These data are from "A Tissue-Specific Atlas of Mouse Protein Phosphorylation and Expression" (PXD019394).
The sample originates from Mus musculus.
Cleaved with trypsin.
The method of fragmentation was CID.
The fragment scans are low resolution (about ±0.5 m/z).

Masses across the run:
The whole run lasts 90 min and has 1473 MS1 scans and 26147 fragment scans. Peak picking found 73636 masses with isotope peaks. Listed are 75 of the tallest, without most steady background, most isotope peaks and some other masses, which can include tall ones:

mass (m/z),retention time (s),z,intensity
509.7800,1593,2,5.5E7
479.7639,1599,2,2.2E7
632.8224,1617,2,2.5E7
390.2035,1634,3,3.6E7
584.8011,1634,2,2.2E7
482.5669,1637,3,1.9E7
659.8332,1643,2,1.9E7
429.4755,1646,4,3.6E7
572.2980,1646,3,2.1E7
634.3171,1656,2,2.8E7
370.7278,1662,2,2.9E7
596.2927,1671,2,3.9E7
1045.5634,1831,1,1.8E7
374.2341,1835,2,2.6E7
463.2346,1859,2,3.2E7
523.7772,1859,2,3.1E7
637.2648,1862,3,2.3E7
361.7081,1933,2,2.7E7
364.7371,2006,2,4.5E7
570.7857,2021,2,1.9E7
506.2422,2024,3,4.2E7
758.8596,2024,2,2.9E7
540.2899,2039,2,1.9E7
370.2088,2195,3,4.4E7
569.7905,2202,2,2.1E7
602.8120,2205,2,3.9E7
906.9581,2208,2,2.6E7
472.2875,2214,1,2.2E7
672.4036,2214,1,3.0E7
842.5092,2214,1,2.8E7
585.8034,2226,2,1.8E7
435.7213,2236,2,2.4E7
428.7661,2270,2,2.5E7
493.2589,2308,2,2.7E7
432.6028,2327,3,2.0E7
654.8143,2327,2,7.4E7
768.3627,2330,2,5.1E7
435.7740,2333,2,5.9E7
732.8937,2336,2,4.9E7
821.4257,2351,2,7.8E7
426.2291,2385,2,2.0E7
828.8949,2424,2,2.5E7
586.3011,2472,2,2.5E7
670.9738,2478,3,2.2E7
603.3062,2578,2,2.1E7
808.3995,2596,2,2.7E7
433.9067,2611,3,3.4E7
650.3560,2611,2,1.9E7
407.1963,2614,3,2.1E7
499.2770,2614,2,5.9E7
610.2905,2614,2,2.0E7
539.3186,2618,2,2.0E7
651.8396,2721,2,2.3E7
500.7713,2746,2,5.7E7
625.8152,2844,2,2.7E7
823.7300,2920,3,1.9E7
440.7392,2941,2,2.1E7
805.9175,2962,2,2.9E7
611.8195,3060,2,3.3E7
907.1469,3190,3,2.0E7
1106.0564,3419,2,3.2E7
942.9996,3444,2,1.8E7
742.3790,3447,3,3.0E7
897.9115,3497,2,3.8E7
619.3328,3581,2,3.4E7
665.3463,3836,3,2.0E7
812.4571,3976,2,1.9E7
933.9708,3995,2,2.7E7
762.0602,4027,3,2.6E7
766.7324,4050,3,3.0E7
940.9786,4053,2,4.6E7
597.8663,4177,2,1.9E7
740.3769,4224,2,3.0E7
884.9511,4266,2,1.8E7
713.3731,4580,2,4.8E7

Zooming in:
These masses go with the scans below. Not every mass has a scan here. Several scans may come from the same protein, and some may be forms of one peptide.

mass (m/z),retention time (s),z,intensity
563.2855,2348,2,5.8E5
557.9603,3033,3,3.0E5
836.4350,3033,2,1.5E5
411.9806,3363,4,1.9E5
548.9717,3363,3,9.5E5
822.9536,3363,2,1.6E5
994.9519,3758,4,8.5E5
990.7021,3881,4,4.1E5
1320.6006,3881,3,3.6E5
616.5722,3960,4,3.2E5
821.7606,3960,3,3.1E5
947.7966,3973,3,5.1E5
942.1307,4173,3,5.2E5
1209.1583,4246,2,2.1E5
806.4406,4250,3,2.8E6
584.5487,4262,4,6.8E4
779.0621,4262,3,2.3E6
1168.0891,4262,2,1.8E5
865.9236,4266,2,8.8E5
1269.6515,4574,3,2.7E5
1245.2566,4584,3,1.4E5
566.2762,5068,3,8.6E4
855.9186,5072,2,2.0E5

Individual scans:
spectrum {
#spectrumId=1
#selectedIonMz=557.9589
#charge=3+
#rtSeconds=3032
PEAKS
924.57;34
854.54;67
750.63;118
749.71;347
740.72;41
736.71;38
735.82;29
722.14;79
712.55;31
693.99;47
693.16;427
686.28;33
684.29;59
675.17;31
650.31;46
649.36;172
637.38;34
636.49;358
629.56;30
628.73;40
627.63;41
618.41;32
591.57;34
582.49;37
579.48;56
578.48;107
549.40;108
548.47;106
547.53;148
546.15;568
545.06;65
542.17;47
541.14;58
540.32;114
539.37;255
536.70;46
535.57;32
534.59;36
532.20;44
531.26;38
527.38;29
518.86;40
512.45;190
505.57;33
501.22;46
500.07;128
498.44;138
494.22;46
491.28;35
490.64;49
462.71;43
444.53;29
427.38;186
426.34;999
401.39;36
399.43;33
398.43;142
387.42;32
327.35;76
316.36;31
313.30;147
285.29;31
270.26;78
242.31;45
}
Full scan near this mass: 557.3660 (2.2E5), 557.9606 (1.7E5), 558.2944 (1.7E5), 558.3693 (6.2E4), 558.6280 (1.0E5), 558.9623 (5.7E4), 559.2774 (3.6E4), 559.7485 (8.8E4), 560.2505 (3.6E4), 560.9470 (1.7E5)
Fragment annotation: 491.28 y4, 578.48 y5, 649.36 y6, 636.49 y12++, 693.16 y13++, 401.39 b4, 924.57 b9, 512.45 b10++, 500.07 y9++ or y14+++, 749.71 y14++ or b15++, 650.31 y6 13C
Assignment: SSLLDSAHLVASSTQR
Chance of being right: 0.99
Source protein: AP-3 complex subunit delta-1 (Ap3d1, O54774)

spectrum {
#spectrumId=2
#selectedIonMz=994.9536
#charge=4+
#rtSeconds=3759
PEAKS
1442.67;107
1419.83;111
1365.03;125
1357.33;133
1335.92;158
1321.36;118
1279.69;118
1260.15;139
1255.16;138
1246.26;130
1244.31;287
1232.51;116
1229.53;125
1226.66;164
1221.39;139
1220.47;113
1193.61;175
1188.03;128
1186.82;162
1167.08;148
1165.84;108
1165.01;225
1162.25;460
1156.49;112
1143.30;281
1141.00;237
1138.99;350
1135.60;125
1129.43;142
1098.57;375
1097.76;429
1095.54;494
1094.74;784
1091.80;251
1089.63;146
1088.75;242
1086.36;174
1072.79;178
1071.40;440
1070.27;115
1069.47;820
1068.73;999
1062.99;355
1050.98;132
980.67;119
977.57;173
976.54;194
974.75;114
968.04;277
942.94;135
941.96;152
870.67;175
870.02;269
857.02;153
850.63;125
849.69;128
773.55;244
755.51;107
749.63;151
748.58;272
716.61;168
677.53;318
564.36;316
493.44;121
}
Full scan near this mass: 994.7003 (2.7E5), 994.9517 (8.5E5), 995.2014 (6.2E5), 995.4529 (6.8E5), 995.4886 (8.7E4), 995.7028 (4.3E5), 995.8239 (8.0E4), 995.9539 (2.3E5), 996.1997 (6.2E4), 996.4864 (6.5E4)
Fragment annotation: 493.44 y4, 564.36 y5, 677.53 y6, 748.58 y7, 849.69 y8, 1419.83 y14, 1068.73 y29+++, 1097.76 y30+++, 1226.66 y34+++, 773.55 b8, 870.67 b9, 1071.40 b20++, 1135.60 b21++, 1335.92 b24++, 755.51 b8-H2O, 749.63 y7 13C
Assignment: TVVVSAESPPQM(ox)DESSC(cam)PSHQTWLEGAEATALAC(cam)SAR selected as M+1
Chance of being right: 0.80
Alternative assignments: TVVVSAESPPQM(ox)DESSC(cam)PSHQ(deam)TWLEGAEATALAC(cam)SAR (prob. 0.10); something else (prob. 0.10)
The 1 Da shift has two readings: isotope or deamidation.
Source protein: Intercellular adhesion molecule 5 (Icam5, Q60625)

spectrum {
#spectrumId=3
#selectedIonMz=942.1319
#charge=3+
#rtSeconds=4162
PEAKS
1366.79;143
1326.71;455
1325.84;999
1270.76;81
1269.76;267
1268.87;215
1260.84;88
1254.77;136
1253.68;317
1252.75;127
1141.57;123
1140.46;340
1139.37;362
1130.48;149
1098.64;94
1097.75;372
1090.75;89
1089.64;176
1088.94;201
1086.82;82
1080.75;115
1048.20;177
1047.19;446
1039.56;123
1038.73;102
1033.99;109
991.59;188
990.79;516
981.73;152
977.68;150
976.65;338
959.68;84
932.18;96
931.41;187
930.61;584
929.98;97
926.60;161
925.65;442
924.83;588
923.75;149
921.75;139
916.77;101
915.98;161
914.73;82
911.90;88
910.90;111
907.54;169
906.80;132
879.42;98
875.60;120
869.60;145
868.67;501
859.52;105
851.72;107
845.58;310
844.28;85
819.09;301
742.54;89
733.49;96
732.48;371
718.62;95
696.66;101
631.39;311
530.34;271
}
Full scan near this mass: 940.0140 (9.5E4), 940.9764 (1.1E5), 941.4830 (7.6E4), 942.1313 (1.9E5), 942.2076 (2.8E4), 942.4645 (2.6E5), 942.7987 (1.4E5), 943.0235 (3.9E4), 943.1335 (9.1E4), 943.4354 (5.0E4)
Fragment annotation: 530.34 y4, 631.39 y5, 732.48 y6, 845.58 y7, 976.65 y8, 1089.64 y9, 819.09 b15++, 868.67 b16++, 924.83 b17++, 990.79 b18++, 1047.19 b19++, 1097.75 b20++, 1325.84 b24++, 859.52 b16-H2O++, 915.98 b17-H2O++, 733.49 y6 13C, 977.68 y8 13C, 1090.75 y9 13C
Assignment: VGYLAASQC(cam)FHEGTDVIMLTTNQIR
Chance of being right: 0.90
Source protein: AP-3 complex subunit delta-1 (Ap3d1, O54774)

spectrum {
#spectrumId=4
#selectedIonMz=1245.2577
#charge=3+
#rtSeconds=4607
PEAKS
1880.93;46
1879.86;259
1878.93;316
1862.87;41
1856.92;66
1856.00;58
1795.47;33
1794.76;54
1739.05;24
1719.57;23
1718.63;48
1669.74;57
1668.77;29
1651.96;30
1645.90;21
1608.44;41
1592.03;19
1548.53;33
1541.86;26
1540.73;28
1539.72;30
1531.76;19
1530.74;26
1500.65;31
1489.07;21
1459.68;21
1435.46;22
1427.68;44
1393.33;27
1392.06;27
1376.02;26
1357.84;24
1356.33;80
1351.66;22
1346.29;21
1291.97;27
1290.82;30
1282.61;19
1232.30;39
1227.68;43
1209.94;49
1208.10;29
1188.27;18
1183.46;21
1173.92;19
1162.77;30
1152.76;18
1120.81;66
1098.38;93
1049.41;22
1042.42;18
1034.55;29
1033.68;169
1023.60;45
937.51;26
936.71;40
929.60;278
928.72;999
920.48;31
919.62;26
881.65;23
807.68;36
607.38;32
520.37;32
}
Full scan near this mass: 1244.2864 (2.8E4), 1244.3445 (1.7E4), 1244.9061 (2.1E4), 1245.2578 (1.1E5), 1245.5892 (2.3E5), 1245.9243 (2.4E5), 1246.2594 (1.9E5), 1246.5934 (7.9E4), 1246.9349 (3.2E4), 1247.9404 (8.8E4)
Fragment annotation: 520.37 y4, 607.38 y5, 920.48 y8, 1033.68 y9, 1530.74 y13, 1856.00 y16, 928.72 y16++, 1098.38 y19++, 1162.77 y20++, 1356.33 y23++, 881.65 b9, 1023.60 b11, 1539.72 b15, 1668.77 b16, 1878.93 b18, 1034.55 y9 13C, 1531.76 y13 13C, 1540.73 b15 13C, 1856.92 y16 13C, 1879.86 b18 13C
Assignment: QVAPLEN(deam)GAAAEEEEEPIPPMSSYC(cam)LLAESPYIK
Chance of being right: 0.65
Alternative assignments: something else (prob. 0.35)
Source protein: AP-3 complex subunit delta-1 (Ap3d1, O54774), if the peptide is right

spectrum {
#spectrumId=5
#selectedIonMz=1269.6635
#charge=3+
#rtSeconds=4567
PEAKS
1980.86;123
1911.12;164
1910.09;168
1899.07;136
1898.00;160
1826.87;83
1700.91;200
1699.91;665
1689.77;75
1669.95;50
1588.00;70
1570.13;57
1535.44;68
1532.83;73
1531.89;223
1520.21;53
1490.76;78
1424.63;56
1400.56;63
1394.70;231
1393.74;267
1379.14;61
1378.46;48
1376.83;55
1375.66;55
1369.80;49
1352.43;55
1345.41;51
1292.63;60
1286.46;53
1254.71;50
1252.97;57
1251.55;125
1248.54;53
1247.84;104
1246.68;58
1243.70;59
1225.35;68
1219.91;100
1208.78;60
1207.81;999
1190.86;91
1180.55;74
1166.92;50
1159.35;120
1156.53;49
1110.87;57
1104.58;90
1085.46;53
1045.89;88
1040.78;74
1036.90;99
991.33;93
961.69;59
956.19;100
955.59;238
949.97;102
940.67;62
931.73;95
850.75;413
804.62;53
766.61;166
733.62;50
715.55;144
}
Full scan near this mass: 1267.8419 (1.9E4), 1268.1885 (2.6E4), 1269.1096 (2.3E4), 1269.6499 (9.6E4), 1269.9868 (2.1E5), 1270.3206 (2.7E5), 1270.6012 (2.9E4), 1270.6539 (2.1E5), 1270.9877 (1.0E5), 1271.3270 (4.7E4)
Fragment annotation: 804.62 y8, 1246.68 y12, 1531.89 y15, 766.61 y15++, 1699.91 y17, 850.75 y17++, 1910.09 y19, 955.59 y19++, 991.33 y20++, 1110.87 y23++, 1159.35 y24++, 1207.81 y25++, 1352.43 y28++, 1104.58 b9, 1292.63 b11, 1393.74 b12, 1490.76 b13, 1826.87 b17, 1898.00 b18, 949.97 b18++, 715.55 y7-H2O, 1375.66 b12-H2O, 940.67 b18-H2O++, 1394.70 b12 13C, 1532.83 y15 13C, 1700.91 y17 13C, 1899.07 b18 13C, 1911.12 y19 13C
Assignment: KGEDLDFWLSTTPPPAAAPIPAPSTEELAASTITSPK
Chance of being right: 0.90
Source protein: AP-3 complex subunit delta-1 (Ap3d1, O54774)

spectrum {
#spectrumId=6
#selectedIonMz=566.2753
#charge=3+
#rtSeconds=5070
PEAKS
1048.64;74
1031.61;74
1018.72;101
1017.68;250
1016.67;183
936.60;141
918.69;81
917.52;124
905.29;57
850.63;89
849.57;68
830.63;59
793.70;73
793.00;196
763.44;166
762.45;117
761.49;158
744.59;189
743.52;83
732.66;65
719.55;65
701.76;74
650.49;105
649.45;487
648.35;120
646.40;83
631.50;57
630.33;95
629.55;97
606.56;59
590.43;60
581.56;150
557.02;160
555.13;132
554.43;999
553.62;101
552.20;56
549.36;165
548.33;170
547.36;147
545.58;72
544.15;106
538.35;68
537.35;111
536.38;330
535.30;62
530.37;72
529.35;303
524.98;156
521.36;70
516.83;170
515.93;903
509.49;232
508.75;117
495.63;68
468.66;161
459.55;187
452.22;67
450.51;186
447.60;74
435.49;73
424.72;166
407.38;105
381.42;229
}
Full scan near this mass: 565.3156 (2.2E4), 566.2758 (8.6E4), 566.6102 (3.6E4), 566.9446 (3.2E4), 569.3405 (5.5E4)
Fragment annotation: 407.38 y3, 536.38 y4, 649.45 y5, 849.57 y7, 936.60 y8, 535.30 b5, 648.35 b6, 761.49 b7, 381.42 b7++, 424.72 b8++, 1048.64 b10, 524.98 b10++, 581.56 b11++, 744.59 y6-H2O, 917.52 b9-H2O, 515.93 b10-H2O++, 468.66 b9++ or y8++, 537.35 y4 13C, 650.49 y5 13C, 918.69 b9-H2O 13C
Assignment: C(cam)SDATLLSSLLEEMK
Chance of being right: 0.99
Source protein: AP-3 complex subunit delta-1 (Ap3d1, O54774)

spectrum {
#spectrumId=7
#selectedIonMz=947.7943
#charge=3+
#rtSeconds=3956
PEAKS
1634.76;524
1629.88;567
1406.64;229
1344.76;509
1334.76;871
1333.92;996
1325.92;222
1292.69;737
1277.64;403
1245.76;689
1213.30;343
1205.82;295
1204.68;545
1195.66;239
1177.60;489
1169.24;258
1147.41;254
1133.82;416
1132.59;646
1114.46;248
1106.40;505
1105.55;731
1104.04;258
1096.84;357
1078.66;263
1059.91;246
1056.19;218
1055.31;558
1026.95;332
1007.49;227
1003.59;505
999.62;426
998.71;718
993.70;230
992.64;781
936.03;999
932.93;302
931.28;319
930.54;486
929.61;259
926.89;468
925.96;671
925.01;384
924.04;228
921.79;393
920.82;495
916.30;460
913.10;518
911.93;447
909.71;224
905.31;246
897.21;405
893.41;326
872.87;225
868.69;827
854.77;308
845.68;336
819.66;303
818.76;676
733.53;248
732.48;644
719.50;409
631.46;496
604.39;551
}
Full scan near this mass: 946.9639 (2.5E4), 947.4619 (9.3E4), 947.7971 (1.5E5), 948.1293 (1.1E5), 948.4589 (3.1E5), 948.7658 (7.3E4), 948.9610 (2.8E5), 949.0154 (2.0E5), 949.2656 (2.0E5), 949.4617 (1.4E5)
Fragment annotation: 631.46 y5, 732.48 y6, 845.68 y7, 992.64 y8, 872.87 y15++, 1169.24 y20++, 868.69 b16++, 925.01 b17++, 998.71 b18++, 1055.31 b19++, 1213.30 b22++, 1333.92 b24++, 1195.66 y21-H2O++, 1105.55 y9 or b20++, 1204.68 y10 or y21++, 733.53 y6 13C, 993.70 y8 13C
Assignment: VGYLAASQC(cam)FHEGTDVIM(ox)LTTNQIR selected as M+1
Chance of being right: 0.75
Alternative assignments: VGYLAASQ(deam)C(cam)FHEGTDVIM(ox)LTTNQIR (prob. 0.05); VGYLAASQC(cam)FHEGTDVIM(ox)LTTN(deam)QIR (prob. 0.05); something else (prob. 0.15)
The 1 Da shift has two readings: isotope or deamidation.
Source protein: AP-3 complex subunit delta-1 (Ap3d1, O54774)

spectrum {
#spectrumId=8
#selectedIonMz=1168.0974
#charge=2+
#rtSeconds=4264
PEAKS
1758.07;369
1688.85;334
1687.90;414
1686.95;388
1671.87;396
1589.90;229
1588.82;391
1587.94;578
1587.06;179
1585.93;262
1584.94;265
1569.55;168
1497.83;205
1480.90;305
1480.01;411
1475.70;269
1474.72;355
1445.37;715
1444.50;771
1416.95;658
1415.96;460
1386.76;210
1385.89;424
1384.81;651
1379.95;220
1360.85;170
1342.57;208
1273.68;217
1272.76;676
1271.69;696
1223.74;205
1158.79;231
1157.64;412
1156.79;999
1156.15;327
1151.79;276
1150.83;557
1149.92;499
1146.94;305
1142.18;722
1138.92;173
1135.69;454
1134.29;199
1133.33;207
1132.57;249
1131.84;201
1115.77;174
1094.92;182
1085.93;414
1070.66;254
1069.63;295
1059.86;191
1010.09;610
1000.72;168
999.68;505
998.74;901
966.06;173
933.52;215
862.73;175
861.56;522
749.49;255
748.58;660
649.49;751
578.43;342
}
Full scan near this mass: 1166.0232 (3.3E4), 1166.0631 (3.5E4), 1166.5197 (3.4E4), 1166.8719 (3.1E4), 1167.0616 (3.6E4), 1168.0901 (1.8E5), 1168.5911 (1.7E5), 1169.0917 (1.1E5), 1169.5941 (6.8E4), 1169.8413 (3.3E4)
Against scan 1, the neutral mass is about 663.33 Da heavier. Shared peaks include scan 1's y5 and y6. Shifted by that mass: scan 1's b9 to 1587.94 (b15 here).
Fragment annotation: 578.43 y5, 649.49 y6, 748.58 y7, 861.56 y8, 998.74 y9, 1069.63 y10, 1156.79 y11, 1271.69 y12, 1384.81 y13, 1497.83 y14, 1584.94 y15, 1671.87 y16, 966.06 y18++, 1094.92 y21++, 1474.72 b14, 1587.94 b15, 1686.95 b16, 1758.07 b17, 933.52 b9-H2O, 749.49 y7 13C, 862.73 y8 13C, 999.68 y9 13C, 1070.66 y10 13C, 1157.64 y11 13C, 1272.76 y12 13C, 1385.89 y13 13C, 1475.70 b14 13C, 1585.93 y15 13C, 1588.82 b15 13C, 1687.90 b16 13C
Assignment: FAVSQMSSLLDSAHLVASSTQR
Chance of being right: 0.90
Source protein: AP-3 complex subunit delta-1 (Ap3d1, O54774)

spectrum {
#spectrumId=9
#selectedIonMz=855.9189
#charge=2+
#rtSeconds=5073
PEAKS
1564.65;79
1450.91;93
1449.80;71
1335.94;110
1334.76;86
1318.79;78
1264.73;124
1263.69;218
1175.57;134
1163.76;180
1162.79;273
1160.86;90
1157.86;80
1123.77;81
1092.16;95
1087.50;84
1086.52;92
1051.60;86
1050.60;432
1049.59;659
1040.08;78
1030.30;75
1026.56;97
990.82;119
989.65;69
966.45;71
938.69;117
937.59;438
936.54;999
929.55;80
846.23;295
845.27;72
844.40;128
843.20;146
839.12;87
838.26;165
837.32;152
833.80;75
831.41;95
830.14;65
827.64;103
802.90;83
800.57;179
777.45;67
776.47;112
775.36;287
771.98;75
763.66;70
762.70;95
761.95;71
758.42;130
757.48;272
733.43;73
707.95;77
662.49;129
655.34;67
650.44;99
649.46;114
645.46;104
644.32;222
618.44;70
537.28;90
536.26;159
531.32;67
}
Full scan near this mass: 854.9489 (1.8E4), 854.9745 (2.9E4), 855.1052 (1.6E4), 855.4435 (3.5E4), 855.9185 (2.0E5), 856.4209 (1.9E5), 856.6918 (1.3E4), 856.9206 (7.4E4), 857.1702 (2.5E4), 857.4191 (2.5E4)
Compared with scan 6, the neutral mass is about 14.02 Da heavier. The peaks in common include scan 6's y4, y5 and y8. Shifted by that mass: scan 6's b7 to 775.36.
Fragment annotation: 536.26 y4, 649.46 y5, 936.54 y8, 1049.59 y9, 1162.79 y10, 1263.69 y11, 1334.76 y12, 1449.80 y13, 775.36 b7, 1175.57 b11, 1564.65 b14, 531.32 b5-H2O, 644.32 b6-H2O, 757.48 b7-H2O, 645.46 b6-H2O 13C, 758.42 b7-H2O 13C, 776.47 b7 13C, 937.59 y8 13C, 1050.60 y9 13C, 1163.76 y10 13C, 1264.73 y11 13C
Assignment: C(pam)SDATLLSSLLEEMK
Chance of being right: 0.70
Alternative assignments: something else (prob. 0.30)
Source protein: AP-3 complex subunit delta-1 (Ap3d1, O54774), if the peptide is right

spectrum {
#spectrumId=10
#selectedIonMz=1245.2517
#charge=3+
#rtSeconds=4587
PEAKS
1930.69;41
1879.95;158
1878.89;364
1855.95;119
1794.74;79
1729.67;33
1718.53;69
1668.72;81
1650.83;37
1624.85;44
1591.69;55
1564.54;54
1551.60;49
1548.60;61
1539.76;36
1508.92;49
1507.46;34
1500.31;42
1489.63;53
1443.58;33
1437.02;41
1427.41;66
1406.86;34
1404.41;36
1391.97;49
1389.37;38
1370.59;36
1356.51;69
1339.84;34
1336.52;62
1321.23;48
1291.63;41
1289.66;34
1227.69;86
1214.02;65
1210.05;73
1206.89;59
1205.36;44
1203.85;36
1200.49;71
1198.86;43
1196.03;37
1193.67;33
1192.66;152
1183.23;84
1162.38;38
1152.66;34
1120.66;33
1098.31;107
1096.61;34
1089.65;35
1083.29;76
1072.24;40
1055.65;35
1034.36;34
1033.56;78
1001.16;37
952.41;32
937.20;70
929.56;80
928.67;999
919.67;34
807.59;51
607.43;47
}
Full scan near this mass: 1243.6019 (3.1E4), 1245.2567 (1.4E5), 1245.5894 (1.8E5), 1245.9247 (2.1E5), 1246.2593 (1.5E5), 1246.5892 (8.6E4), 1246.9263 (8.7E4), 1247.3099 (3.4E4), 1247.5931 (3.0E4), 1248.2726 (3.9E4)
Fragment annotation: 607.43 y5, 1855.95 y16, 928.67 y16++, 1098.31 y19++, 1291.63 y22++, 1718.53 y31++, 952.41 b10, 1152.66 b12, 1668.72 b16, 1878.89 b18, 1879.95 b18 13C
Assignment: QVAPLEN(deam)GAAAEEEEEPIPPMSSYC(cam)LLAESPYIK
Chance of being right: 0.75
Alternative assignments: Q(deam)VAPLENGAAAEEEEEPIPPMSSYC(cam)LLAESPYIK (prob. 0.05); something else (prob. 0.20)
The peaks do not settle the modification site.
Source protein: AP-3 complex subunit delta-1 (Ap3d1, O54774), if the peptide is right

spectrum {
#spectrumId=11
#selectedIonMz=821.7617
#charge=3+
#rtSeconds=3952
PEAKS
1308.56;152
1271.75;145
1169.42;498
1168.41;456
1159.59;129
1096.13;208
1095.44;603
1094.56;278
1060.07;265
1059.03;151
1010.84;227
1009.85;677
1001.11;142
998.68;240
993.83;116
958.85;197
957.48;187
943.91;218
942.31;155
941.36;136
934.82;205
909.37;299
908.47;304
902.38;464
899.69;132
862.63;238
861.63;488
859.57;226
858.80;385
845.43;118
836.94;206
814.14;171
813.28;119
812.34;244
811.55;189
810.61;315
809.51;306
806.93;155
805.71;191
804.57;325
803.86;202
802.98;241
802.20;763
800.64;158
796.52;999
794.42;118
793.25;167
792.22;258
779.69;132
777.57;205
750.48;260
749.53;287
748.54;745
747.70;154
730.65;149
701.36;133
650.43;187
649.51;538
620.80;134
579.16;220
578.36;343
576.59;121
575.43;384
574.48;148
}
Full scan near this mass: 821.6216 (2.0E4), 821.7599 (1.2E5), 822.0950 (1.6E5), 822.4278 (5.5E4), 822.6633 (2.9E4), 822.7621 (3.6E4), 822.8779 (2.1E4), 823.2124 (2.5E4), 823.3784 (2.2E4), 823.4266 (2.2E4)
Compared with scan 8, this peptide measures about 128.08 Da heavier. Shared peaks include scan 8's y5, y6, y7, y8, y9, y12 and y21++.
Fragment annotation: 578.36 y5, 649.51 y6, 748.54 y7, 861.63 y8, 998.68 y9, 1271.75 y12, 836.94 y16++, 902.38 y17++, 1009.85 y19++, 1059.03 y20++, 1094.56 y21++, 1168.41 y22++, 802.20 b15++, 858.80 b16++, 908.47 b17++, 943.91 b18++, 650.43 y6 13C, 862.63 y8 13C
Assignment: KFAVSQMSSLLDSAHLVASSTQR
Chance of being right: 0.99
Source protein: AP-3 complex subunit delta-1 (Ap3d1, O54774)

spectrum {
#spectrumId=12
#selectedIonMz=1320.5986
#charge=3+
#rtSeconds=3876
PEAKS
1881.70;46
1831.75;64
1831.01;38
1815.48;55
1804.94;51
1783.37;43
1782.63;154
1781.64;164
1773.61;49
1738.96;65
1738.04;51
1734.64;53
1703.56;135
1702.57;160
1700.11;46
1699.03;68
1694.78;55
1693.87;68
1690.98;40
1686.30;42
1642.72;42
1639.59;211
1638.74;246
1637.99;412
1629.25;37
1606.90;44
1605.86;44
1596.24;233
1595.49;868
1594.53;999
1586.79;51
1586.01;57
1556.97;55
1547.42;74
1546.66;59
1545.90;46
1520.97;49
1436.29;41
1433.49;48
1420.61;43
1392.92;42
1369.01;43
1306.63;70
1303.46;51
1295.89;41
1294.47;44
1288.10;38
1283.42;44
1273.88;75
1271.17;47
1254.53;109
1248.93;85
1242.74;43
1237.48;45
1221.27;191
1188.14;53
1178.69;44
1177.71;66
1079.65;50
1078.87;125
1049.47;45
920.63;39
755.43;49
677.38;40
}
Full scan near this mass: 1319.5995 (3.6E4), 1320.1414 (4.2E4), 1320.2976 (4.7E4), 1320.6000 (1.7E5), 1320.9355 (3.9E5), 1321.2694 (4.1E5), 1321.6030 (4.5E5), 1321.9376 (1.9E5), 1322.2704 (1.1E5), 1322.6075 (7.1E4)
Fragment annotation: 677.38 y6, 920.63 y9, 1049.47 y10, 1177.71 y12, 1306.63 y13, 1605.86 y15, 1078.87 y20++, 1545.90 y28++, 1594.53 y29++, 1637.99 y30++, 1702.57 y31++, 1738.04 y32++, 1781.64 y33++, 1831.01 y34++, 1221.27 y34+++, 1804.94 b17, 1271.17 b23++, 1420.61 b26++, 1699.03 b32++, 755.43 b8-H2O, 1178.69 y12 13C
Assignment: TVVVSAESPPQMDESSC(cam)PSHQTWLEGAEATALAC(cam)SAR
Chance of being right: 0.99
Source protein: Intercellular adhesion molecule 5 (Icam5, Q60625)

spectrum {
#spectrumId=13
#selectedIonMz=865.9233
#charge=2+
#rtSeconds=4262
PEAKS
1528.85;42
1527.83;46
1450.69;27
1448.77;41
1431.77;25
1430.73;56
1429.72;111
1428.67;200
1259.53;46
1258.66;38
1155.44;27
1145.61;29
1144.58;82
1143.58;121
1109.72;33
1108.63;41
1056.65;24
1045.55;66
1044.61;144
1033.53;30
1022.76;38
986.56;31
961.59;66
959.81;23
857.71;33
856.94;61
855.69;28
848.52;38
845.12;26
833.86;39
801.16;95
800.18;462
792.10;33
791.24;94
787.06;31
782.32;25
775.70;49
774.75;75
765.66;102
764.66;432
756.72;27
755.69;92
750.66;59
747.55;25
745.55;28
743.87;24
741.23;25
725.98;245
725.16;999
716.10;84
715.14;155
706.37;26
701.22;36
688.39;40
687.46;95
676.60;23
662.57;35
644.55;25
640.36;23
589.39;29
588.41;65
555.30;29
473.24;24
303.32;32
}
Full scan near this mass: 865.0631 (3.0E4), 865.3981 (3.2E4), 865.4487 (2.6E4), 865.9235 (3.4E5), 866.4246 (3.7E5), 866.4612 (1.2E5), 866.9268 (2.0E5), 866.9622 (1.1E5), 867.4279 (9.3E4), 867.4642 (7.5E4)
Fragment annotation: no ion series assigned
Assignment: no reliable match

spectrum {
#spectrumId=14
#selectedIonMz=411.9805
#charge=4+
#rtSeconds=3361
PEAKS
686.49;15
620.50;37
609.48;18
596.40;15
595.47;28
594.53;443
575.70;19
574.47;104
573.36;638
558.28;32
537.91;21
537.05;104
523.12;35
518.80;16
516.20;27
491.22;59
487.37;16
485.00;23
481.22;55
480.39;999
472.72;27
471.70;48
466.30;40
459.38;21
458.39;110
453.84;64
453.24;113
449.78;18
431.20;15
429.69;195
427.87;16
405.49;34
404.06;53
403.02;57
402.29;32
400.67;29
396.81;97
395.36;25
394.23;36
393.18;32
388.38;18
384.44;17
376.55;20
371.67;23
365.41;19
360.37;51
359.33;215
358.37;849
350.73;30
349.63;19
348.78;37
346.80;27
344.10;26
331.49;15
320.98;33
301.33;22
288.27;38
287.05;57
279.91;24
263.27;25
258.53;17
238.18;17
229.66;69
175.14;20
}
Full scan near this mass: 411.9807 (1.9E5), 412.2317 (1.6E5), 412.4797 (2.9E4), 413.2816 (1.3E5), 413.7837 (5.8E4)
Fragment annotation: 458.39 y4, 573.36 y5, 558.28 b5, 480.39 b9++, 537.05 b10++, 358.37 b10+++, 594.53 b11++, 396.81 b11+++, 429.69 b12+++, 459.38 y4 13C, 574.47 y5 13C
Assignment: HGHLIAAQMLDVAIR
Chance of being right: 0.99
Source protein: AP-3 complex subunit delta-1 (Ap3d1, O54774)

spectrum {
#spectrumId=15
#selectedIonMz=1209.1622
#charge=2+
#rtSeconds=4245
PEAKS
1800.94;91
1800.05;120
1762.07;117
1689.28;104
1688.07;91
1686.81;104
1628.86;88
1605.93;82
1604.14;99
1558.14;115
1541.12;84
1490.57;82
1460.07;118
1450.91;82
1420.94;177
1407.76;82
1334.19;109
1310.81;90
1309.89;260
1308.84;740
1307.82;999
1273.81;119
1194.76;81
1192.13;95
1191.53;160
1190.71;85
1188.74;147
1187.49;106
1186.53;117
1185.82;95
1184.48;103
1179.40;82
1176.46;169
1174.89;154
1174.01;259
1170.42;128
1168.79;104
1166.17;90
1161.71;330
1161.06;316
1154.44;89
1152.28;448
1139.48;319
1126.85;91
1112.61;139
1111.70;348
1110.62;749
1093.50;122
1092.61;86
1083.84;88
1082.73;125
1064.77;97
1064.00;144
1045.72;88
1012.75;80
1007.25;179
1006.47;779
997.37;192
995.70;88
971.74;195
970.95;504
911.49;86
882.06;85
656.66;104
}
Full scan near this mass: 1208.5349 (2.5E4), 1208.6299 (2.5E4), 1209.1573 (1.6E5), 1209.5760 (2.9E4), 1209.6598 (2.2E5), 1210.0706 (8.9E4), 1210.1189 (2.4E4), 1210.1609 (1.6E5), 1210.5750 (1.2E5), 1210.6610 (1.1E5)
Fragment annotation: 1012.75 y9, 1111.70 y10, 1307.82 y12, 1420.94 y13, 970.95 y18++, 1006.47 y19++, 997.37 b9, 1110.62 b10, 1092.61 b10-H2O, 1093.50 b10-NH3, 1628.86 b15-H2O, 1112.61 y10 13C, 1308.84 y12 13C
Assignment: YQDAPGVEHIPVVQIDLSVPLK
Chance of being right: 0.90
Source protein: AP-3 complex subunit delta-1 (Ap3d1, O54774)

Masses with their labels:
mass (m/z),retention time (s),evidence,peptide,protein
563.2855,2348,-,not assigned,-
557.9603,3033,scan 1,SSLLDSAHLVASSTQR,Ap3d1
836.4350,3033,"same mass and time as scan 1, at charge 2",SSLLDSAHLVASSTQR,Ap3d1
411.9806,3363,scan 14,HGHLIAAQMLDVAIR,Ap3d1
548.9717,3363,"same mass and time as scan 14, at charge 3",HGHLIAAQMLDVAIR,Ap3d1
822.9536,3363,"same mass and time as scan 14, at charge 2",HGHLIAAQMLDVAIR,Ap3d1
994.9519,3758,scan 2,TVVVSAESPPQM(ox)DESSC(cam)PSHQTWLEGAEATALAC(cam)SAR selected as M+1 (uncertain),Icam5
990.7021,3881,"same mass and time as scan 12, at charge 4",TVVVSAESPPQMDESSC(cam)PSHQTWLEGAEATALAC(cam)SAR,Icam5
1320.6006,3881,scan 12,TVVVSAESPPQMDESSC(cam)PSHQTWLEGAEATALAC(cam)SAR,Icam5
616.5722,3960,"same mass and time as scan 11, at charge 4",KFAVSQMSSLLDSAHLVASSTQR,Ap3d1
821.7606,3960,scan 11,KFAVSQMSSLLDSAHLVASSTQR,Ap3d1
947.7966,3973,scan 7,VGYLAASQC(cam)FHEGTDVIM(ox)LTTNQIR selected as M+1 (uncertain),Ap3d1
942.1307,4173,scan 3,VGYLAASQC(cam)FHEGTDVIMLTTNQIR,Ap3d1
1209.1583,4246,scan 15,YQDAPGVEHIPVVQIDLSVPLK,Ap3d1
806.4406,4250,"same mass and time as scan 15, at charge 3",YQDAPGVEHIPVVQIDLSVPLK,Ap3d1
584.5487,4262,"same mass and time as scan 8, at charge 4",FAVSQMSSLLDSAHLVASSTQR,Ap3d1
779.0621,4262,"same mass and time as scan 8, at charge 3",FAVSQMSSLLDSAHLVASSTQR,Ap3d1
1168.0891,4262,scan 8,FAVSQMSSLLDSAHLVASSTQR,Ap3d1
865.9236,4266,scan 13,not assigned,-
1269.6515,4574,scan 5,KGEDLDFWLSTTPPPAAAPIPAPSTEELAASTITSPK,Ap3d1
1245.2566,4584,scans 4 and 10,QVAPLEN(deam)GAAAEEEEEPIPPMSSYC(cam)LLAESPYIK (uncertain),"Ap3d1, if the peptide is right"
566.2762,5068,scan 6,C(cam)SDATLLSSLLEEMK,Ap3d1
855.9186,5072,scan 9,C(pam)SDATLLSSLLEEMK (uncertain),"Ap3d1, if the peptide is right"

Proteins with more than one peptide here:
- Scans 1, 3, 5, 6, 7, 8, 11, 14 and 15: 8 peptides of AP-3 complex subunit delta-1 (Ap3d1, O54774). These scans cover residues 93-117, 433-447, 453-475, 693-714, 859-895 and 1179-1193 of its 1199 residues. Scans 4, 9 and 10 may belong here too.